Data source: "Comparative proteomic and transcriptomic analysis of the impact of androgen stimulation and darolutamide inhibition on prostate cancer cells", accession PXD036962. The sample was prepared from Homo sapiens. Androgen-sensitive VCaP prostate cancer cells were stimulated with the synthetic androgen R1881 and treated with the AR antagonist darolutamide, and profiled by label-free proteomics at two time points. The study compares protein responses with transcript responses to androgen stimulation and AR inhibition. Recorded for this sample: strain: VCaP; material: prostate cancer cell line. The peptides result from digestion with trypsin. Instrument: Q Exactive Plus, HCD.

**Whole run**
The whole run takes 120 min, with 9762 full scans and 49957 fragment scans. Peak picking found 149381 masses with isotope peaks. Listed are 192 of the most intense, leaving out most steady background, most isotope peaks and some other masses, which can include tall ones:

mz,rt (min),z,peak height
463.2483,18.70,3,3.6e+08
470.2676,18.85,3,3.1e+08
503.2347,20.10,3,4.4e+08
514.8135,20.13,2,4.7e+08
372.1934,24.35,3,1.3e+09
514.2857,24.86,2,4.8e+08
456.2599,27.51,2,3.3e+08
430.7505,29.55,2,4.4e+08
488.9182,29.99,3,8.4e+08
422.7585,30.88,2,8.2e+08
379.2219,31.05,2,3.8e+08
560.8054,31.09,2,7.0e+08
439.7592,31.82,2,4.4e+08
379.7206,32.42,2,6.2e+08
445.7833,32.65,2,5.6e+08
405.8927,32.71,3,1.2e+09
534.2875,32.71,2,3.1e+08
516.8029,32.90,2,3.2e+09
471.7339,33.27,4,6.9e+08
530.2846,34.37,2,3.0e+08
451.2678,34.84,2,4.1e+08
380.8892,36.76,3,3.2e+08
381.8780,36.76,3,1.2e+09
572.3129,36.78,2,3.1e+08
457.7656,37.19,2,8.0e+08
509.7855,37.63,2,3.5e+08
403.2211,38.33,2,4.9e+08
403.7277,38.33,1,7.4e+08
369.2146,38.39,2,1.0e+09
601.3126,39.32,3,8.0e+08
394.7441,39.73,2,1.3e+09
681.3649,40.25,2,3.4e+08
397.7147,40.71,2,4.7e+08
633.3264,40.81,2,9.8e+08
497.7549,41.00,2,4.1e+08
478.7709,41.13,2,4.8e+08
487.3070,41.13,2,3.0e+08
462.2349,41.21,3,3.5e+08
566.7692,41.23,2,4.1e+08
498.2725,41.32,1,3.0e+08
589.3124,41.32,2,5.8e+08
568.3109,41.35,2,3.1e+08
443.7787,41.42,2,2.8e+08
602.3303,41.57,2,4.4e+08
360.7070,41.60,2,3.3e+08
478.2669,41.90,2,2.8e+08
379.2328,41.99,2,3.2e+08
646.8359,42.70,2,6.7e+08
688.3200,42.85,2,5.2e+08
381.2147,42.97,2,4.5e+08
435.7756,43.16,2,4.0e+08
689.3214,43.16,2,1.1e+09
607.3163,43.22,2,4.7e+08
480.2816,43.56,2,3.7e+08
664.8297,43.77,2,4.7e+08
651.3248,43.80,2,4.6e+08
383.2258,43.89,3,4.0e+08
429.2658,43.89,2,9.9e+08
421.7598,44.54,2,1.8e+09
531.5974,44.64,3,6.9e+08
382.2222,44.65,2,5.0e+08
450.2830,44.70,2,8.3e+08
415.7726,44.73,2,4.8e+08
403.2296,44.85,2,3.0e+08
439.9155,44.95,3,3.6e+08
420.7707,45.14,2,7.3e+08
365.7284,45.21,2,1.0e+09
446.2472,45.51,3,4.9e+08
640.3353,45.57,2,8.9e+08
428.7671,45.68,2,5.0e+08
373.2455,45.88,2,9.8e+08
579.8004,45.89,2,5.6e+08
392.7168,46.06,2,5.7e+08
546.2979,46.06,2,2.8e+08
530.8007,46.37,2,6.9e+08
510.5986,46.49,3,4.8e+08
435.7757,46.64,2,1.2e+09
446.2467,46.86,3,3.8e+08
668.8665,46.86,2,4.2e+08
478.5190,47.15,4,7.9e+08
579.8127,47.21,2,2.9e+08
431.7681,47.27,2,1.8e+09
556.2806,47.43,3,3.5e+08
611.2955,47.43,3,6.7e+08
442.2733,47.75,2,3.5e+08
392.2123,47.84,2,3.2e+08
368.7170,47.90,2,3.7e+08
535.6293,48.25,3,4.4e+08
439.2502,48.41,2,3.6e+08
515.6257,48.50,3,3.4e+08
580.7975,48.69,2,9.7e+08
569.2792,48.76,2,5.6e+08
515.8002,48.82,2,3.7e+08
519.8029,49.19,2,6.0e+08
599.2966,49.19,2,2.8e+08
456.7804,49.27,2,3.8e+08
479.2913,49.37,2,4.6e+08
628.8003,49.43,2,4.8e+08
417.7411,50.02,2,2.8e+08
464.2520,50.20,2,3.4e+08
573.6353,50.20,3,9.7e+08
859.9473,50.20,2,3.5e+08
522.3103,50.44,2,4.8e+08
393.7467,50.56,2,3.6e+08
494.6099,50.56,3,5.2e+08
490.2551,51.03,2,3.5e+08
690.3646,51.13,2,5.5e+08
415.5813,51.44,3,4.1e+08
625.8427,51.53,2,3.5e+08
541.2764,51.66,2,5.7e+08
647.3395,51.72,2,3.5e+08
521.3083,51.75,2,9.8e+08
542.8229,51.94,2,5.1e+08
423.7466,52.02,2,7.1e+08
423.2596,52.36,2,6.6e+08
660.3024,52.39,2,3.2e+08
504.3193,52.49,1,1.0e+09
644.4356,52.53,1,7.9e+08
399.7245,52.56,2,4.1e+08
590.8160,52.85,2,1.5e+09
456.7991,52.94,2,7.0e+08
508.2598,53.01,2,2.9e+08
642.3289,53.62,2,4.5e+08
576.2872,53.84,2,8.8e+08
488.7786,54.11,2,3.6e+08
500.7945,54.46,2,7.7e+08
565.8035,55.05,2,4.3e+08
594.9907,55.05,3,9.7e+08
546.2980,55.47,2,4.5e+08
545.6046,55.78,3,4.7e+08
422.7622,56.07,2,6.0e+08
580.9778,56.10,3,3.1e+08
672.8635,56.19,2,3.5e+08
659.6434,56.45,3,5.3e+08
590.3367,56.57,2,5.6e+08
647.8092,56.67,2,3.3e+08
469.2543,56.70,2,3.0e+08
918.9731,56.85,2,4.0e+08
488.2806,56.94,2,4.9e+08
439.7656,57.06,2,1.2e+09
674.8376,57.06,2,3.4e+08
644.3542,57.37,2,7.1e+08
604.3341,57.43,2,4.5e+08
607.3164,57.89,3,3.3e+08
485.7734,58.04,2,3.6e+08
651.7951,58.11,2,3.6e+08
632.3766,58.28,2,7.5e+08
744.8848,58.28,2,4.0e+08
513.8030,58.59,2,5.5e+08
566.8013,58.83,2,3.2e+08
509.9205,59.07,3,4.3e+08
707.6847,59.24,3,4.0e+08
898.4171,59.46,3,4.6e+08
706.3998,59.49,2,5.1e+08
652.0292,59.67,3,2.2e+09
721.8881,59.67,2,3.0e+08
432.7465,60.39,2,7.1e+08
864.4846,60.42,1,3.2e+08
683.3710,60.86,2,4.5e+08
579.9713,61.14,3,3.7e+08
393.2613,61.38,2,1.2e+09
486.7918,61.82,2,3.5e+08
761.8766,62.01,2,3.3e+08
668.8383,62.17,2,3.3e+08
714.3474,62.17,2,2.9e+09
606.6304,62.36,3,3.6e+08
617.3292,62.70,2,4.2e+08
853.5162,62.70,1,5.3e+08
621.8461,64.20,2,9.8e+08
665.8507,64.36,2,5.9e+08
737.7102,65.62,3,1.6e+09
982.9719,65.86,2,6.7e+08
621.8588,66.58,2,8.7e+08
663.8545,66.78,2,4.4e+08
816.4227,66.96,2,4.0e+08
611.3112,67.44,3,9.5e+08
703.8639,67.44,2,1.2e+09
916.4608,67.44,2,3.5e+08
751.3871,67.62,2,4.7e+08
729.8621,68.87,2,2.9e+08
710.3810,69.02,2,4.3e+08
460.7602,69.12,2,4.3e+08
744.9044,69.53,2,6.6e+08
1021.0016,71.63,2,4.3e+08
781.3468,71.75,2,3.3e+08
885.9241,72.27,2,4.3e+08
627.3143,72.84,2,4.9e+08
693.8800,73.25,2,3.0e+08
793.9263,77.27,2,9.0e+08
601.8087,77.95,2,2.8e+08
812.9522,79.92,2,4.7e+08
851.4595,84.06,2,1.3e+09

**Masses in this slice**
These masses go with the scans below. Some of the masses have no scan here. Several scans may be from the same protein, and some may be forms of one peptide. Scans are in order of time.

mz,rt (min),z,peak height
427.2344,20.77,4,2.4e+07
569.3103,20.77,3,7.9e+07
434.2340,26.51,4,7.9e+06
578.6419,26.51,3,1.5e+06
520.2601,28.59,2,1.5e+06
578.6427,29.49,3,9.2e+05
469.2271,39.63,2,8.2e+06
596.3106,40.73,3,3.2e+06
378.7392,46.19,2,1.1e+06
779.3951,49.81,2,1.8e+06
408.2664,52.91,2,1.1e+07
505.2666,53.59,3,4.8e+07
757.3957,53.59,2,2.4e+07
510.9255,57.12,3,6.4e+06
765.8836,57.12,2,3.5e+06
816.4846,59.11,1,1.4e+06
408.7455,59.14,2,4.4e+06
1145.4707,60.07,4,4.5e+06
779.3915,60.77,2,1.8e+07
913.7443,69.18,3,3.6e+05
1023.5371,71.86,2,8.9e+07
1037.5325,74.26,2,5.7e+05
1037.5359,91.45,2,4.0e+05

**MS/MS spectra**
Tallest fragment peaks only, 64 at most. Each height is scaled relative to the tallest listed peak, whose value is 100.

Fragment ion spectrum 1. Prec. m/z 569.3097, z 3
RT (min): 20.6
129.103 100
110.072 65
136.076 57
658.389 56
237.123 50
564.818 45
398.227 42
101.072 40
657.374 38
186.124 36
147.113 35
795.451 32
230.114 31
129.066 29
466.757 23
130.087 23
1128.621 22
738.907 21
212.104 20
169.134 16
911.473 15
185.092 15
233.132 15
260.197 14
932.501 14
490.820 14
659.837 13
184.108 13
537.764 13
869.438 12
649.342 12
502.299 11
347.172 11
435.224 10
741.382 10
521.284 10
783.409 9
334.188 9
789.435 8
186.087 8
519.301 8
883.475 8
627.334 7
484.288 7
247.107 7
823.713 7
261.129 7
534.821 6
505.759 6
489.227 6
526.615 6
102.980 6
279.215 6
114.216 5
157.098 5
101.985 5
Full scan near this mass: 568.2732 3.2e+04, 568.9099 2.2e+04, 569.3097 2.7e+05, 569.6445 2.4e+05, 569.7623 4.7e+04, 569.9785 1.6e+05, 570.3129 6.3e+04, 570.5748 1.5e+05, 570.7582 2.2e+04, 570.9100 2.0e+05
Proposed peptide: GATYGKPVHHGVNQLK
How sure: 99%
From: Large ribosomal subunit protein eL15 (RPL15, P61313)
Peak annotations:
101.072: a2
110.072: immonium H
129.066: b2
129.103: y1-H2O
130.087: y1-NH3
136.076: immonium Y
147.113: y1
157.098: int(GV)
186.124: int(GK)
212.104: b3-H2O
230.114: b3
260.197: y2
334.188: int(PVH)
398.227: y7²⁺
466.757: y8²⁺
484.288: y4-H2O
502.299: y4
564.818: y10²⁺
627.334: int(PVHHGV)
657.374: y12²⁺
658.389: y6
659.837: b13²⁺
738.907: y13²⁺
789.435: y14²⁺
795.451: y7
883.475: a9
911.473: b9
932.501: y8
1128.621: y10

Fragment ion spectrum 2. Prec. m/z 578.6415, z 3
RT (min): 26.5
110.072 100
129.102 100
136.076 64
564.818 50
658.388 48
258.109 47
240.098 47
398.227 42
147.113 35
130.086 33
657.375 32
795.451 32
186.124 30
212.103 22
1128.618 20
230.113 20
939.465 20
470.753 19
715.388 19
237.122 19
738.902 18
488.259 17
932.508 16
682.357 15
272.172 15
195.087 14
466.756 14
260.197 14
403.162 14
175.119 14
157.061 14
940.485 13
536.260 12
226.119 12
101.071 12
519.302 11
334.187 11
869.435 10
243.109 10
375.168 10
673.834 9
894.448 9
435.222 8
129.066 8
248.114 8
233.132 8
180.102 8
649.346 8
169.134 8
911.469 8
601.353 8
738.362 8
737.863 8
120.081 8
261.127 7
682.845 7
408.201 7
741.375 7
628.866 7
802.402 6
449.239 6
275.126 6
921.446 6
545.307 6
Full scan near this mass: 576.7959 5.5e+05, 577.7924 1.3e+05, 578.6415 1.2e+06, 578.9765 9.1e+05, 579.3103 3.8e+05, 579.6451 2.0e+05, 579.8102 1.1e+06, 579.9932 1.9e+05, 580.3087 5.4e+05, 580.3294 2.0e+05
Compared with scan 1, the neutral mass is about 28.00 Da heavier. Shared peaks include scan 1's y7, y7²⁺, y8, y8²⁺, y10, y10²⁺, y12²⁺ and y13²⁺. Shifted by that mass, divided by the ion's charge: scan 1's b2 to 157.061, b3 to 258.109, b9 to 939.465, b13²⁺ to 673.834.
Proposed peptide: (+27.99)-GATYGKPVHHGVNQLK
How sure: 85%
From: Large ribosomal subunit protein eL15 (RPL15, P61313)
Peak annotations:
101.071: immonium Q
110.072: immonium H
129.066: a2
129.102: y1-H2O
130.086: y1-NH3
136.076: immonium Y
147.113: y1
157.061: b2
186.124: int(GK)
195.087: int(HG)
230.113: a3
240.098: b3-H2O
243.109: int(NQ)
258.109: b3
260.197: y2
275.126: int(HH)
334.187: int(PVH)
398.227: y7²⁺
403.162: b4-H2O
408.201: int(HGVN)
466.756: y8²⁺
564.818: y10²⁺
628.866: y11²⁺
657.375: y12²⁺
658.388: y6
673.834: b13²⁺
737.863: b14²⁺
738.362: b14²⁺ 13C
738.902: y13²⁺
795.451: y7
802.402: b8
911.469: a9
932.508: y8
939.465: b9
1128.618: y10

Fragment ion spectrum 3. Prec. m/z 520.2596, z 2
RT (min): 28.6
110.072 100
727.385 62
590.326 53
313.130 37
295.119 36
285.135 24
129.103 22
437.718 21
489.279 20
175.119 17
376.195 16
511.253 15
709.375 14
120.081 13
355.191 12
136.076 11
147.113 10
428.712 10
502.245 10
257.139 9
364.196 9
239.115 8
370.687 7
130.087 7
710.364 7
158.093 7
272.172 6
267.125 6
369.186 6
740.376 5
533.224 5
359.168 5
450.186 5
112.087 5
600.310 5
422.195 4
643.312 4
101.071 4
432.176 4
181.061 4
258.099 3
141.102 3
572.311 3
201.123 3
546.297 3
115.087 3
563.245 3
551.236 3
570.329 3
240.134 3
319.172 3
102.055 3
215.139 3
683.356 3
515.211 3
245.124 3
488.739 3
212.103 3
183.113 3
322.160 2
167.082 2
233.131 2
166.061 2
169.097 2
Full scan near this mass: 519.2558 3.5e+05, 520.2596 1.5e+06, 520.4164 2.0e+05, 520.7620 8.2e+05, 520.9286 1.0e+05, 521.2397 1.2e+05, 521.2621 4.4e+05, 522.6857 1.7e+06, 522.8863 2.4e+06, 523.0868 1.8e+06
Proposed peptide: (+27.99)-FHHTIGGSR
How sure: 80%
From: Large ribosomal subunit protein eL15 (RPL15, P61313), if the peptide is right
Peak annotations:
110.072: immonium H
112.087: immonium R-NH3
120.081: immonium F
158.093: y1-NH3
175.119: y1
215.139: int(TI)
239.115: int(HT)
245.124: y2-NH3
285.135: a2
295.119: b2-H2O
313.130: b2
319.172: y3
355.191: y7-H2O²⁺
359.168: y4-NH3
364.196: y7²⁺
376.195: y4
422.195: a3
432.176: b3-H2O
450.186: b3
489.279: y5
511.253: parent-H2O²⁺
533.224: b4-H2O
551.236: b4
572.311: y6-H2O
590.326: y6
709.375: y7-H2O
710.364: y7-NH3
727.385: y7

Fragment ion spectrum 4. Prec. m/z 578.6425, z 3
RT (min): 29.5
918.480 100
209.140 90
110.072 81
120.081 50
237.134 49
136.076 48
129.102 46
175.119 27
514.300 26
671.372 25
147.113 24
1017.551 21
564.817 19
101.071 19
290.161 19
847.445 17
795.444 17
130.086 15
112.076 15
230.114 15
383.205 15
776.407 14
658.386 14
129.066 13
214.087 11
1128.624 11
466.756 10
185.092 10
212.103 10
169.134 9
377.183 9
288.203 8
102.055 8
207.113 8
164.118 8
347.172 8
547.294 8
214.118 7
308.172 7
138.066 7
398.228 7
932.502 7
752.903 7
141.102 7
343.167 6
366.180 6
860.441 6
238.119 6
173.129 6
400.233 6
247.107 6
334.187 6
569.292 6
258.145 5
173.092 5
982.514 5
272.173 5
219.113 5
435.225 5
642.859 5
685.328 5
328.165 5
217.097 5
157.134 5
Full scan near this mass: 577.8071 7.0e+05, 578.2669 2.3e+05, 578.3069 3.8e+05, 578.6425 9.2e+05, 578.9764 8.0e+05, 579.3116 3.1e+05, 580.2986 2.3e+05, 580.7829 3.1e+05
Same precursor as scan 2, but 3 min later. A modification may sit on another residue here, which would move the fragments between the two sites. The peaks in common include that scan's y1, y6, y7, y7²⁺, y8, y8²⁺, y10 and y10²⁺.
Proposed peptide: GATYGK(+27.99)PVHHGVNQLK
How sure: 90%
From: Large ribosomal subunit protein eL15 (RPL15, P61313)
Peak annotations:
101.071: a2
110.072: immonium H
129.066: b2
129.102: y1-H2O
130.086: y1-NH3
136.076: immonium Y
147.113: y1
212.103: b3-H2O
230.114: b3
334.187: int(PVH)
343.167: b7-H2O²⁺
377.183: int(YGK(+27.99))
398.228: y7²⁺
466.756: y8²⁺
564.817: y10²⁺
642.859: y11²⁺
658.386: y6
671.372: y12²⁺
685.328: b7-H2O
752.903: y13²⁺
795.444: y7
932.502: y8
1128.624: y10

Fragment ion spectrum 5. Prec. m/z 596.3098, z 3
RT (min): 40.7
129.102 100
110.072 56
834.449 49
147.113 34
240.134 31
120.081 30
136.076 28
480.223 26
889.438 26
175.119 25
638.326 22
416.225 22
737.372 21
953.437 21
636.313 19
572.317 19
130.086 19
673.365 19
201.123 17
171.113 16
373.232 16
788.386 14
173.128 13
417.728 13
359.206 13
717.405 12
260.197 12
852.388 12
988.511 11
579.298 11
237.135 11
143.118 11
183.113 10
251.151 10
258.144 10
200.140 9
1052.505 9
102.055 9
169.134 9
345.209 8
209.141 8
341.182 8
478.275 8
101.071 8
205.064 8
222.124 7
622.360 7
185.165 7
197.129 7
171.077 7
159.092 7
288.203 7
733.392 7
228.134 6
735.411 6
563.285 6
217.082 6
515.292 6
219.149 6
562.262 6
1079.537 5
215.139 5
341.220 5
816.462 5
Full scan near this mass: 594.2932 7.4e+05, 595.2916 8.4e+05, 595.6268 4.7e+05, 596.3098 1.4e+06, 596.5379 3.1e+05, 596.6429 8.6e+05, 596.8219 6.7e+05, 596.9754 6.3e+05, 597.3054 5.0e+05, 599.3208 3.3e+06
Proposed peptide: EKNLLHVTDTGVGM(+15.99)TR
How sure: 99%
From: Endoplasmin (HSP90B1, P14625)
Peak annotations:
102.055: a1
110.072: immonium H
175.119: y1
240.134: b2-H2O
258.144: b2
341.220: int(NLL)
359.206: b6-H2O²⁺
416.225: y4-CH4SO
478.275: int(NLLH)
480.223: y4
515.292: y5-CH4SO
562.262: y5-NH3
572.317: y6-CH4SO
579.298: y5
636.313: y6
673.365: y7-CH4SO
717.405: b6-H2O
735.411: b6
788.386: y8-CH4SO
852.388: y8
889.438: y9-CH4SO
953.437: y9
988.511: y10-CH4SO
1052.505: y10

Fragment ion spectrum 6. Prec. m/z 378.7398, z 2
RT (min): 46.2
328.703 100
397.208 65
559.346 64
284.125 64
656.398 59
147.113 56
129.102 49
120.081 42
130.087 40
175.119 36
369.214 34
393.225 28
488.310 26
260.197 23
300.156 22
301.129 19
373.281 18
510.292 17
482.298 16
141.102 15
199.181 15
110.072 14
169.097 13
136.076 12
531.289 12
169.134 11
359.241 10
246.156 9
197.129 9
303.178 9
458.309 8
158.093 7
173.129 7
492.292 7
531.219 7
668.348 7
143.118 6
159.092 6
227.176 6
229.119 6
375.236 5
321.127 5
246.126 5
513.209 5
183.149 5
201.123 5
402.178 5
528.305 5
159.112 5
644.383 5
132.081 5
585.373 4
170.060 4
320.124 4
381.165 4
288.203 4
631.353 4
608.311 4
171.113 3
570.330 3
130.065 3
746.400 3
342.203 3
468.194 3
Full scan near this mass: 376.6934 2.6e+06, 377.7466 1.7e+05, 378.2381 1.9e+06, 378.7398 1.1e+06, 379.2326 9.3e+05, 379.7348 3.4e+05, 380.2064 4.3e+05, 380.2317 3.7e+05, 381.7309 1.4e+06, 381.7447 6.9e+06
Proposed peptide: unknown

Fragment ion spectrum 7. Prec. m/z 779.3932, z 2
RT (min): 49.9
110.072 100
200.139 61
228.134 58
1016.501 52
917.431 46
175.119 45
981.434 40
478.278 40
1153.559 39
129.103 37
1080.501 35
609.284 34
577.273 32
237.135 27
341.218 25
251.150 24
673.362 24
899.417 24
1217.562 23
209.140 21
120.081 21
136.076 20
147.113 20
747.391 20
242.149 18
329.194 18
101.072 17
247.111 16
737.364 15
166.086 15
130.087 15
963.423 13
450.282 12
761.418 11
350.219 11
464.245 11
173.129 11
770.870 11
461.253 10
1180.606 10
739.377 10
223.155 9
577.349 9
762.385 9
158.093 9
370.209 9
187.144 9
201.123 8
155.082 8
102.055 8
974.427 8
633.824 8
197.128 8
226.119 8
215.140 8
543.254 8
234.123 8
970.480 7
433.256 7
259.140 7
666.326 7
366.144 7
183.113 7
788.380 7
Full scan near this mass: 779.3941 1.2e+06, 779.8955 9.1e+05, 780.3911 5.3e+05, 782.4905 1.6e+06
Proposed peptide: NLLHVT(+27.99)DTGVGM(+15.99)TR
How sure: 40%
From: Endoplasmin (HSP90B1, P14625), if the peptide is right
Peak annotations:
110.072: immonium H
158.093: y1-NH3
175.119: y1
200.139: a2
209.140: int(HV-CO)
223.155: int(LH-CO)
228.134: b2
237.135: int(HV)
251.150: int(LH)
259.140: y2-NH3
341.218: b3
350.219: int(LHV)
450.282: a4
461.253: b4-NH3
478.278: b4
577.349: b5
609.284: y11²⁺
673.362: y7-CH4SO
737.364: y7
747.391: parent-CH4SO²⁺
770.870: parent-NH3²⁺
917.431: y9-CH4SO
963.423: y9-H2O
981.434: y9
1016.501: y10-CH4SO
1080.501: y10
1153.559: y11-CH4SO
1217.562: y11

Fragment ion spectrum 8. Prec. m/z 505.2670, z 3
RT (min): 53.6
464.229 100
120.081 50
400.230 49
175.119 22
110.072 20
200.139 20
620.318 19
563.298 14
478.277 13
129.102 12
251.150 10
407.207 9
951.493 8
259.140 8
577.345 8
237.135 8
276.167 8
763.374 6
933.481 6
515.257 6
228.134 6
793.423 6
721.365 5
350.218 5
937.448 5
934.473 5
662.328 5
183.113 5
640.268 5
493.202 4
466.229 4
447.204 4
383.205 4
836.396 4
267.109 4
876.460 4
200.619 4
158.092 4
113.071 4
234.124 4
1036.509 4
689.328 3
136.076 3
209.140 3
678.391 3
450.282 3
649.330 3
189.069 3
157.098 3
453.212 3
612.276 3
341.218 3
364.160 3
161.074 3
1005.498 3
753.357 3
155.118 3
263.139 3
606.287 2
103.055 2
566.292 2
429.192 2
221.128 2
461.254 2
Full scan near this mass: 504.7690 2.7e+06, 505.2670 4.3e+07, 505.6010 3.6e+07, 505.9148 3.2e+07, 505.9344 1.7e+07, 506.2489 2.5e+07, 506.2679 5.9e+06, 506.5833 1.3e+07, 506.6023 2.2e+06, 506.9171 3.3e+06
Proposed peptide: NLLHVTDTGVGMTR
How sure: 99%
From: Endoplasmin (HSP90B1, P14625)
Peak annotations:
110.072: immonium H
129.102: int(GV-CO)
157.098: int(GV)
158.092: y1-NH3
161.074: int(GM-CO)
175.119: y1
189.069: int(GM)
200.139: a2
209.140: int(HV-CO)
228.134: b2
237.135: int(HV)
251.150: int(LH)
259.140: y2-NH3
276.167: y2
341.218: b3
350.218: int(LHV)
407.207: y3
447.204: y4-NH3
450.282: a4
453.212: int(HVTD)
461.254: b4-NH3
464.229: y4
478.277: b4
563.298: y5
577.345: b5
620.318: y6
678.391: b6
721.365: y7
793.423: b7
836.396: y8
876.460: b8-H2O
933.481: b9-H2O
937.448: y9
951.493: b9
1036.509: y10
Further peaks fit a co-eluting peptide: FPEHELTFDPQR [z=3] - y3 400.230, y4 515.257, b5 640.268, y5 662.328, b6 753.357, y6 763.374, y8 1005.498

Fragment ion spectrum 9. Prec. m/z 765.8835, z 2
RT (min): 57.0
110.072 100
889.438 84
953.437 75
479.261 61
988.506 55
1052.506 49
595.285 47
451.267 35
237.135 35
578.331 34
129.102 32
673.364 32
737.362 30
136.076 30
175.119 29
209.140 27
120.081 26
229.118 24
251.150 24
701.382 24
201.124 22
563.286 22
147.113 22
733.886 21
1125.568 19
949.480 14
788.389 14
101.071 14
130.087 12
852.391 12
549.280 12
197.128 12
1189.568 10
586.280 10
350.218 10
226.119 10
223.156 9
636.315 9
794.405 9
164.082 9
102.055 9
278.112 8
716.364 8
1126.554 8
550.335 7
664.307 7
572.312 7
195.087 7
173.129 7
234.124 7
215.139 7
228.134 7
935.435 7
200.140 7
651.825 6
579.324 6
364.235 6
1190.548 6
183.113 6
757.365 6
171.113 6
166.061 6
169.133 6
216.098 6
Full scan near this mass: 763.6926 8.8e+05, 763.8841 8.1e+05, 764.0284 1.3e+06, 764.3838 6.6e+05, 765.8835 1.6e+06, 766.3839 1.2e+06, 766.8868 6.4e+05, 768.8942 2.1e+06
Against scan 5, this peptide measures about 256.16 Da lighter. The peaks in common include that scan's y1, y6, y8, y9 and y10. Moved by the same mass: that scan's b6 to 479.261 (b4 here).
Proposed peptide: N(+0.98)LLHVTDTGVGM(+15.99)TR
How sure: 98%
From: Endoplasmin (HSP90B1, P14625)
Peak annotations:
110.072: immonium H
175.119: y1
201.124: a2
209.140: int(HV-CO)
223.156: int(LH-CO)
229.118: b2
237.135: int(HV)
251.150: int(LH)
350.218: int(LHV)
364.235: int(LLH)
451.267: a4
479.261: b4
550.335: a5
563.286: y11-CH4SO²⁺
572.312: y6-CH4SO
578.331: b5
586.280: y11-H2O²⁺
595.285: y11²⁺
636.315: y6
651.825: y12²⁺
673.364: y7-CH4SO
733.886: parent-CH4SO²⁺
737.362: y7
757.365: parent-NH3²⁺
788.389: y8-CH4SO
794.405: b7
852.391: y8
889.438: y9-CH4SO
953.437: y9
988.506: y10-CH4SO
1052.506: y10
1125.568: y11-CH4SO
1189.568: y11

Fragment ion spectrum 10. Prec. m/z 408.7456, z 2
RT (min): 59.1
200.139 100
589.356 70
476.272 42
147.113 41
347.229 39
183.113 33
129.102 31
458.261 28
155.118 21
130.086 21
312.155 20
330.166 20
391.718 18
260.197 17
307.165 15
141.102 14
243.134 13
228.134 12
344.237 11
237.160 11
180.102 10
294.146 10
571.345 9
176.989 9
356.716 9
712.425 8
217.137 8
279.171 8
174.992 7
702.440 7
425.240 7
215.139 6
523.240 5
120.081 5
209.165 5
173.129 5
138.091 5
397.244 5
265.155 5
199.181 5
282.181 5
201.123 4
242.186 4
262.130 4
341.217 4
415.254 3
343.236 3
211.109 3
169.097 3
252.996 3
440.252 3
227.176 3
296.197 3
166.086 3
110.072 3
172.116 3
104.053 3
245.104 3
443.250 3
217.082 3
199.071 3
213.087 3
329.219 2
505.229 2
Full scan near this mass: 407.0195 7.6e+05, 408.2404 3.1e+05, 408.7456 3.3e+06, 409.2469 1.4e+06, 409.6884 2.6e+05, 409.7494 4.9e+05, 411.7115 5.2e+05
Proposed peptide: NLLESLK
How sure: 99%
From: Isoform 2 of Poly(A) RNA polymerase, mitochondrial (MTPAP, Q9NVV4-2) (or a close relative)
Peak annotations:
129.102: y1-H2O
130.086: y1-NH3
147.113: y1
173.129: int(SL-CO)
183.113: int(SL-H2O)
199.071: int(ES-H2O)
199.181: int(LL-CO)
200.139: a2
201.123: int(SL)
211.109: b2-NH3
215.139: int(LE-CO)
217.082: int(ES)
227.176: int(LL)
228.134: b2
242.186: y2-H2O
243.134: int(LE)
260.197: y2
312.155: int(LES-H2O)
329.219: y3-H2O
330.166: int(LES)
341.217: b3
347.229: y3
443.250: int(LLES)
458.261: y4-H2O
476.272: y4
571.345: y5-H2O
589.356: y5
702.440: y6

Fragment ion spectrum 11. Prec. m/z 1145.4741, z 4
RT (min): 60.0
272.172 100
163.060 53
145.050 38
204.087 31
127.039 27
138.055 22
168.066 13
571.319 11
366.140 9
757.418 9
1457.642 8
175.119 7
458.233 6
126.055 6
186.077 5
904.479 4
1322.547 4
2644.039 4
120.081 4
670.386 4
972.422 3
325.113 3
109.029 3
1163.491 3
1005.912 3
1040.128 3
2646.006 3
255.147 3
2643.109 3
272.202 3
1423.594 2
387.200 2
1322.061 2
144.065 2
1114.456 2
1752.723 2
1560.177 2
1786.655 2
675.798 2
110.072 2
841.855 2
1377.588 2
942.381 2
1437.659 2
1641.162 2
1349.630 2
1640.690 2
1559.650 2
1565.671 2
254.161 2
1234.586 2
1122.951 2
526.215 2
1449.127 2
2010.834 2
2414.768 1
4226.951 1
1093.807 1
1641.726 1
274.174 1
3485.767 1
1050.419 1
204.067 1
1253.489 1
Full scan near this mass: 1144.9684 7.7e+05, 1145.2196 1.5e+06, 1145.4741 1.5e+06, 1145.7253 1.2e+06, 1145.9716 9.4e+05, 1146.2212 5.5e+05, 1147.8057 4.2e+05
Proposed peptide: HNN(+1866.69)DTQHIWESDSNEFSVIADPR via the M+1 peak
How sure: 90%
From: Endoplasmin (HSP90B1, P14625)
Peak annotations:
110.072: immonium H
120.081: immonium F
138.055: ox HexNAc fragment
144.065: ox HexNAc fragment
168.066: ox HexNAc-2H2O
175.119: y1
186.077: ox HexNAc-H2O
204.087: ox HexNAc
254.161: y2-H2O
255.147: y2-NH3
272.172: y2
366.140: ox HexHexNAc
387.200: y3
458.233: y4
571.319: y5
670.386: y6
757.418: y7
904.479: y8
1093.807: Y3³⁺
1234.586: y11
1349.630: y12
1457.642: Y1²⁺

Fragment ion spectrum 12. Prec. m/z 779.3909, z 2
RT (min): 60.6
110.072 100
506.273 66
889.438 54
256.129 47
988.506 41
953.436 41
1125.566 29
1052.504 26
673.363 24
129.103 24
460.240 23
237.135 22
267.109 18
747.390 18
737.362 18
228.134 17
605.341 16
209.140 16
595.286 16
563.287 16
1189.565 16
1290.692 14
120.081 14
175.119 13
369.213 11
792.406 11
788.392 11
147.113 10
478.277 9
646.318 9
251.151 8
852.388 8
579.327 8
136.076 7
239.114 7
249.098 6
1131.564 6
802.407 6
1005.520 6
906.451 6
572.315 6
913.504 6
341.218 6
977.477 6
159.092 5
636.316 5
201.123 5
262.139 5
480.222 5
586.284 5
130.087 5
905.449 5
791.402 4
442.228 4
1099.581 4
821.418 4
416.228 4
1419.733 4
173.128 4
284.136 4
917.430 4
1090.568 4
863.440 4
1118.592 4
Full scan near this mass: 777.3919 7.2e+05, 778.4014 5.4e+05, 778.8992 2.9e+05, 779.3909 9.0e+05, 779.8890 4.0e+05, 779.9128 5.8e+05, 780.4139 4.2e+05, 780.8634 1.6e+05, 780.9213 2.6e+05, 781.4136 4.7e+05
Compared with scan 9, the neutral mass is about 27.01 Da heavier. Shared peaks include scan 9's y1, y6, y7, y8, y9, y10, y11 and y11²⁺. Shifted by that mass: scan 9's b2 to 256.129, b4 to 506.273, b5 to 605.341, b7 to 821.418.
Proposed peptide: (+27.99)-NLLHVTDTGVGM(+15.99)TR
How sure: 85%
From: Endoplasmin (HSP90B1, P14625)
Peak annotations:
110.072: immonium H
173.128: int(VT-CO)
175.119: y1
201.123: int(VT)
209.140: int(HV-CO)
228.134: a2
237.135: int(HV)
251.151: int(LH)
256.129: b2
341.218: a3
369.213: b3
416.228: y4-CH4SO
478.277: a4
480.222: y4
506.273: b4
563.287: y11-CH4SO²⁺
572.315: y6-CH4SO
586.284: y11-H2O²⁺
595.286: y11²⁺
605.341: b5
636.316: y6
673.363: y7-CH4SO
737.362: y7
747.390: parent-CH4SO²⁺
788.392: y8-CH4SO
821.418: b7
852.388: y8
889.438: y9-CH4SO
953.436: y9
988.506: y10-CH4SO
1052.504: y10
1125.566: y11-CH4SO
1189.565: y11

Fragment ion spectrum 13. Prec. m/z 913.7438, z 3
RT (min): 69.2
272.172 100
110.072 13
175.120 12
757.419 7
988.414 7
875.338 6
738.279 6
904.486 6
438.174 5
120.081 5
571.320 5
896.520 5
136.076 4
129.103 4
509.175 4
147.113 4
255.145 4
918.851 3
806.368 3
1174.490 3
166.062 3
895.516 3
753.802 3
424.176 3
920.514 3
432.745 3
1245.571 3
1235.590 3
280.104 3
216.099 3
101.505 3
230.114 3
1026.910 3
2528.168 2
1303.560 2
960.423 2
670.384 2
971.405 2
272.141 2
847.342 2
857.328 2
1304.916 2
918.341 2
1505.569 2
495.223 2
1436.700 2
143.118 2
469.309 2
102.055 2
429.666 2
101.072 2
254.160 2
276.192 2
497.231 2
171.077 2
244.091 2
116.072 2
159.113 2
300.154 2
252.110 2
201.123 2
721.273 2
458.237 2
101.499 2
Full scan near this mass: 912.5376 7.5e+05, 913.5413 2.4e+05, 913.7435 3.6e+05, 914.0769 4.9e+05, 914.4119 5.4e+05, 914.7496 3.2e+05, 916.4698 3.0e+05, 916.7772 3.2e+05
Proposed peptide: (+27.99)-HNNDTQHIWESDSNEFSVIADPR
How sure: 90%
From: Endoplasmin (HSP90B1, P14625)
Peak annotations:
101.072: immonium Q
102.055: immonium E
110.072: immonium H
120.081: immonium F
166.062: b1
175.120: y1
216.099: int(NE-CO)
230.114: int(TQ)
244.091: int(NE)
252.110: a2
254.160: y2-H2O
255.145: y2-NH3
272.172: y2
280.104: b2
300.154: int(IAD)
429.666: b7-NH3²⁺
438.174: b7²⁺
458.237: y4
509.175: b4
571.320: y5
670.384: y6
738.279: b6
757.419: y7
847.342: a7
857.328: b7-H2O
875.338: b7
904.486: y8
960.423: a8
971.405: b8-NH3
988.414: b8
1026.910: b17-NH3²⁺
1174.490: b9
1303.560: b10

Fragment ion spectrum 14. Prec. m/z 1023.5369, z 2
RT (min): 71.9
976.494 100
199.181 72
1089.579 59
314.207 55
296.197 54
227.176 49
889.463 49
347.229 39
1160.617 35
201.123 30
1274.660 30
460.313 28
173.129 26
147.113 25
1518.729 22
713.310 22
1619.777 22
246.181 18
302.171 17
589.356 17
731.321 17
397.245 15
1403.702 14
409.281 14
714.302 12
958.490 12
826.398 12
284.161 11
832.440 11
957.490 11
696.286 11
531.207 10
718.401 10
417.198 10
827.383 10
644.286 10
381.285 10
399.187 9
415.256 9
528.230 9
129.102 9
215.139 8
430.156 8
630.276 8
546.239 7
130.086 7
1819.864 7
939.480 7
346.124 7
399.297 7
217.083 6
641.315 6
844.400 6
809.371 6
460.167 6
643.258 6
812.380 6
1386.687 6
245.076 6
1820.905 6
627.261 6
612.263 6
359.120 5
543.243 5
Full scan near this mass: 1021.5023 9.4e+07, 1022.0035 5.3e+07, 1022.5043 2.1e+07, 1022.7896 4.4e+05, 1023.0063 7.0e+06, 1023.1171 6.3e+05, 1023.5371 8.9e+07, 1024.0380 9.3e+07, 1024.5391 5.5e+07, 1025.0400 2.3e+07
Proposed peptide: LISLTDENALSGNEELTVK
How sure: 99%
From: Endoplasmin (HSP90B1, P14625)
Peak annotations:
129.102: y1-H2O
130.086: y1-NH3
147.113: y1
173.129: int(IS-CO)
199.181: a2
201.123: int(IS)
215.139: int(LT)
217.083: int(TD)
227.176: b2
245.076: int(DE)
246.181: y2
284.161: int(SLT-H2O)
296.197: b3-H2O
302.171: int(SLT)
314.207: b3
346.124: int(TDE)
347.229: y3
359.120: int(DEN)
409.281: b4-H2O
415.256: int(ISLT)
417.198: int(SLTD)
430.156: int(DENA)
460.167: int(TDEN)
460.313: y4
589.356: y5
718.401: y6
832.440: y7
889.463: y8
939.480: b9-H2O
957.490: b9
958.490: y9-H2O
976.494: y9
1089.579: y10
1160.617: y11
1274.660: y12
1386.687: y13-NH3
1403.702: y13
1518.729: y14
1619.777: y15

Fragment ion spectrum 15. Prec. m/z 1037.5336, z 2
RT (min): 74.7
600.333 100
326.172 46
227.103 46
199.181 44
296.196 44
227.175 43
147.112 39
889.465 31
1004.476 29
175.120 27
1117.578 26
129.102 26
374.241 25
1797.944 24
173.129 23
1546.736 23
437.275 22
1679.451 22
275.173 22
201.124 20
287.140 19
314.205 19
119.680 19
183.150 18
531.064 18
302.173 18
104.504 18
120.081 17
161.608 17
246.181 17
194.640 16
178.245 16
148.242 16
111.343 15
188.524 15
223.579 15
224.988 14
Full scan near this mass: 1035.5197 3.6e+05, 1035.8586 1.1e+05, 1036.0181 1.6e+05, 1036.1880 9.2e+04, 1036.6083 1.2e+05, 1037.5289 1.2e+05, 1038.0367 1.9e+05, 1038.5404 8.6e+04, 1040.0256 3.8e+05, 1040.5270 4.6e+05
Proposed peptide: LISLTDENALS(+27.99)GNEELTVK
How sure: 40%
From: Endoplasmin (HSP90B1, P14625), if the peptide is right
Peak annotations:
129.102: y1-H2O
147.112: y1
199.181: a2
227.175: b2
246.181: y2
296.196: b3-H2O
302.173: int(SLT)
314.205: b3
889.465: y8
1004.476: y9
1117.578: y10
1546.736: y14

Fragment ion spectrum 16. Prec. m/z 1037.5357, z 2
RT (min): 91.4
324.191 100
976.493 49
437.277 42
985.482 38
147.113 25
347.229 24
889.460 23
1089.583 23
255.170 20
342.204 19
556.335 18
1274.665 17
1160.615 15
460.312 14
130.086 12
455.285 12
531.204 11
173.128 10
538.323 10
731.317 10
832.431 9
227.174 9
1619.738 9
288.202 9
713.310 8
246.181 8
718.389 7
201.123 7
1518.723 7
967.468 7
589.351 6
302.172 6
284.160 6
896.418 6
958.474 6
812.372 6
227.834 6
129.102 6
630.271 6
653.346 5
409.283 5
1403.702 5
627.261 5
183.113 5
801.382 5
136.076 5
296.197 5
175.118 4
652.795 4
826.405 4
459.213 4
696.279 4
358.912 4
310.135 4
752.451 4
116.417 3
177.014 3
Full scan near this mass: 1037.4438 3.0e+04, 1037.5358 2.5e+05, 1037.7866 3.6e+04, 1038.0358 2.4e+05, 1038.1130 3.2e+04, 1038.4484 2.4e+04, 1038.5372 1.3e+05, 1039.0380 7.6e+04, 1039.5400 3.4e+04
Relative to scan 14, the neutral mass is about 28.00 Da heavier. The peaks in common include scan 14's y7, y8, y9, y10, y11, y12, y13 and y14. Shifted by that mass: scan 14's b2 to 255.170, b3 to 342.204, b9 to 985.482.
Proposed peptide: (+27.99)-LISLTDENALSGNEELTVK
How sure: 85%
From: Endoplasmin (HSP90B1, P14625)
Peak annotations:
129.102: y1-H2O
130.086: y1-NH3
147.113: y1
173.128: int(IS-CO)
183.113: int(IS-H2O)
201.123: int(IS)
227.174: a2
246.181: y2
255.170: b2
284.160: int(SLT-H2O)
302.172: int(SLT)
324.191: b3-H2O
342.204: b3
347.229: y3
437.277: b4-H2O
455.285: b4
460.312: y4
538.323: b5-H2O
556.335: b5
589.351: y5
653.346: b6-H2O
718.389: y6
801.382: y15-H2O²⁺
832.431: y7
889.460: y8
958.474: y9-H2O
967.468: b9-H2O
976.493: y9
985.482: b9
1089.583: y10
1160.615: y11
1274.665: y12
1403.702: y13
1518.723: y14

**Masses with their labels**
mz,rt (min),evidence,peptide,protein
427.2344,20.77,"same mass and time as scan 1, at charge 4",GATYGKPVHHGVNQLK,RPL15
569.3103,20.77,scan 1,GATYGKPVHHGVNQLK,RPL15
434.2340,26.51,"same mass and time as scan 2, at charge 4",(+27.99)-GATYGKPVHHGVNQLK,RPL15
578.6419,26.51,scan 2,(+27.99)-GATYGKPVHHGVNQLK,RPL15
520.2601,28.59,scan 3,(+27.99)-FHHTIGGSR (uncertain),"RPL15, if the peptide is right"
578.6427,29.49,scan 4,GATYGK(+27.99)PVHHGVNQLK,RPL15
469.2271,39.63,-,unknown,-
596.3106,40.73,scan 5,EKNLLHVTDTGVGM(+15.99)TR,HSP90B1
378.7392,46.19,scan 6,unknown,-
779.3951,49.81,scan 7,NLLHVT(+27.99)DTGVGM(+15.99)TR (only a guess),"HSP90B1, if the peptide is right"
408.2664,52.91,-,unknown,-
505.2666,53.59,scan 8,NLLHVTDTGVGMTR,HSP90B1
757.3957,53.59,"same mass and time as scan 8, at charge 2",NLLHVTDTGVGMTR,HSP90B1
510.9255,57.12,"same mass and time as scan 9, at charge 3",N(+0.98)LLHVTDTGVGM(+15.99)TR,HSP90B1
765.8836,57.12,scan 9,N(+0.98)LLHVTDTGVGM(+15.99)TR,HSP90B1
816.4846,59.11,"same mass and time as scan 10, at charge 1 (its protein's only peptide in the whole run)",NLLESLK,MTPAP (or a close relative) (rests on one peptide)
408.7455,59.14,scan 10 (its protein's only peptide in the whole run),NLLESLK,MTPAP (or a close relative) (rests on one peptide)
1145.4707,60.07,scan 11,HNN(+1866.69)DTQHIWESDSNEFSVIADPR via the M+1 peak,HSP90B1
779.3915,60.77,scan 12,(+27.99)-NLLHVTDTGVGM(+15.99)TR,HSP90B1
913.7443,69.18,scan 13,(+27.99)-HNNDTQHIWESDSNEFSVIADPR,HSP90B1
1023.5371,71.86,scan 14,LISLTDENALSGNEELTVK,HSP90B1
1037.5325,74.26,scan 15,LISLTDENALS(+27.99)GNEELTVK (only a guess),"HSP90B1, if the peptide is right"
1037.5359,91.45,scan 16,(+27.99)-LISLTDENALSGNEELTVK,HSP90B1

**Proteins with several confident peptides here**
- Scans 5, 8, 9, 11, 12, 13, 14 and 16: 4 peptides of Endoplasmin (HSP90B1, P14625). These scans cover residues 117-135, 141-156 and 215-237 of its 803 residues. Scans 7 and 15 may belong here too.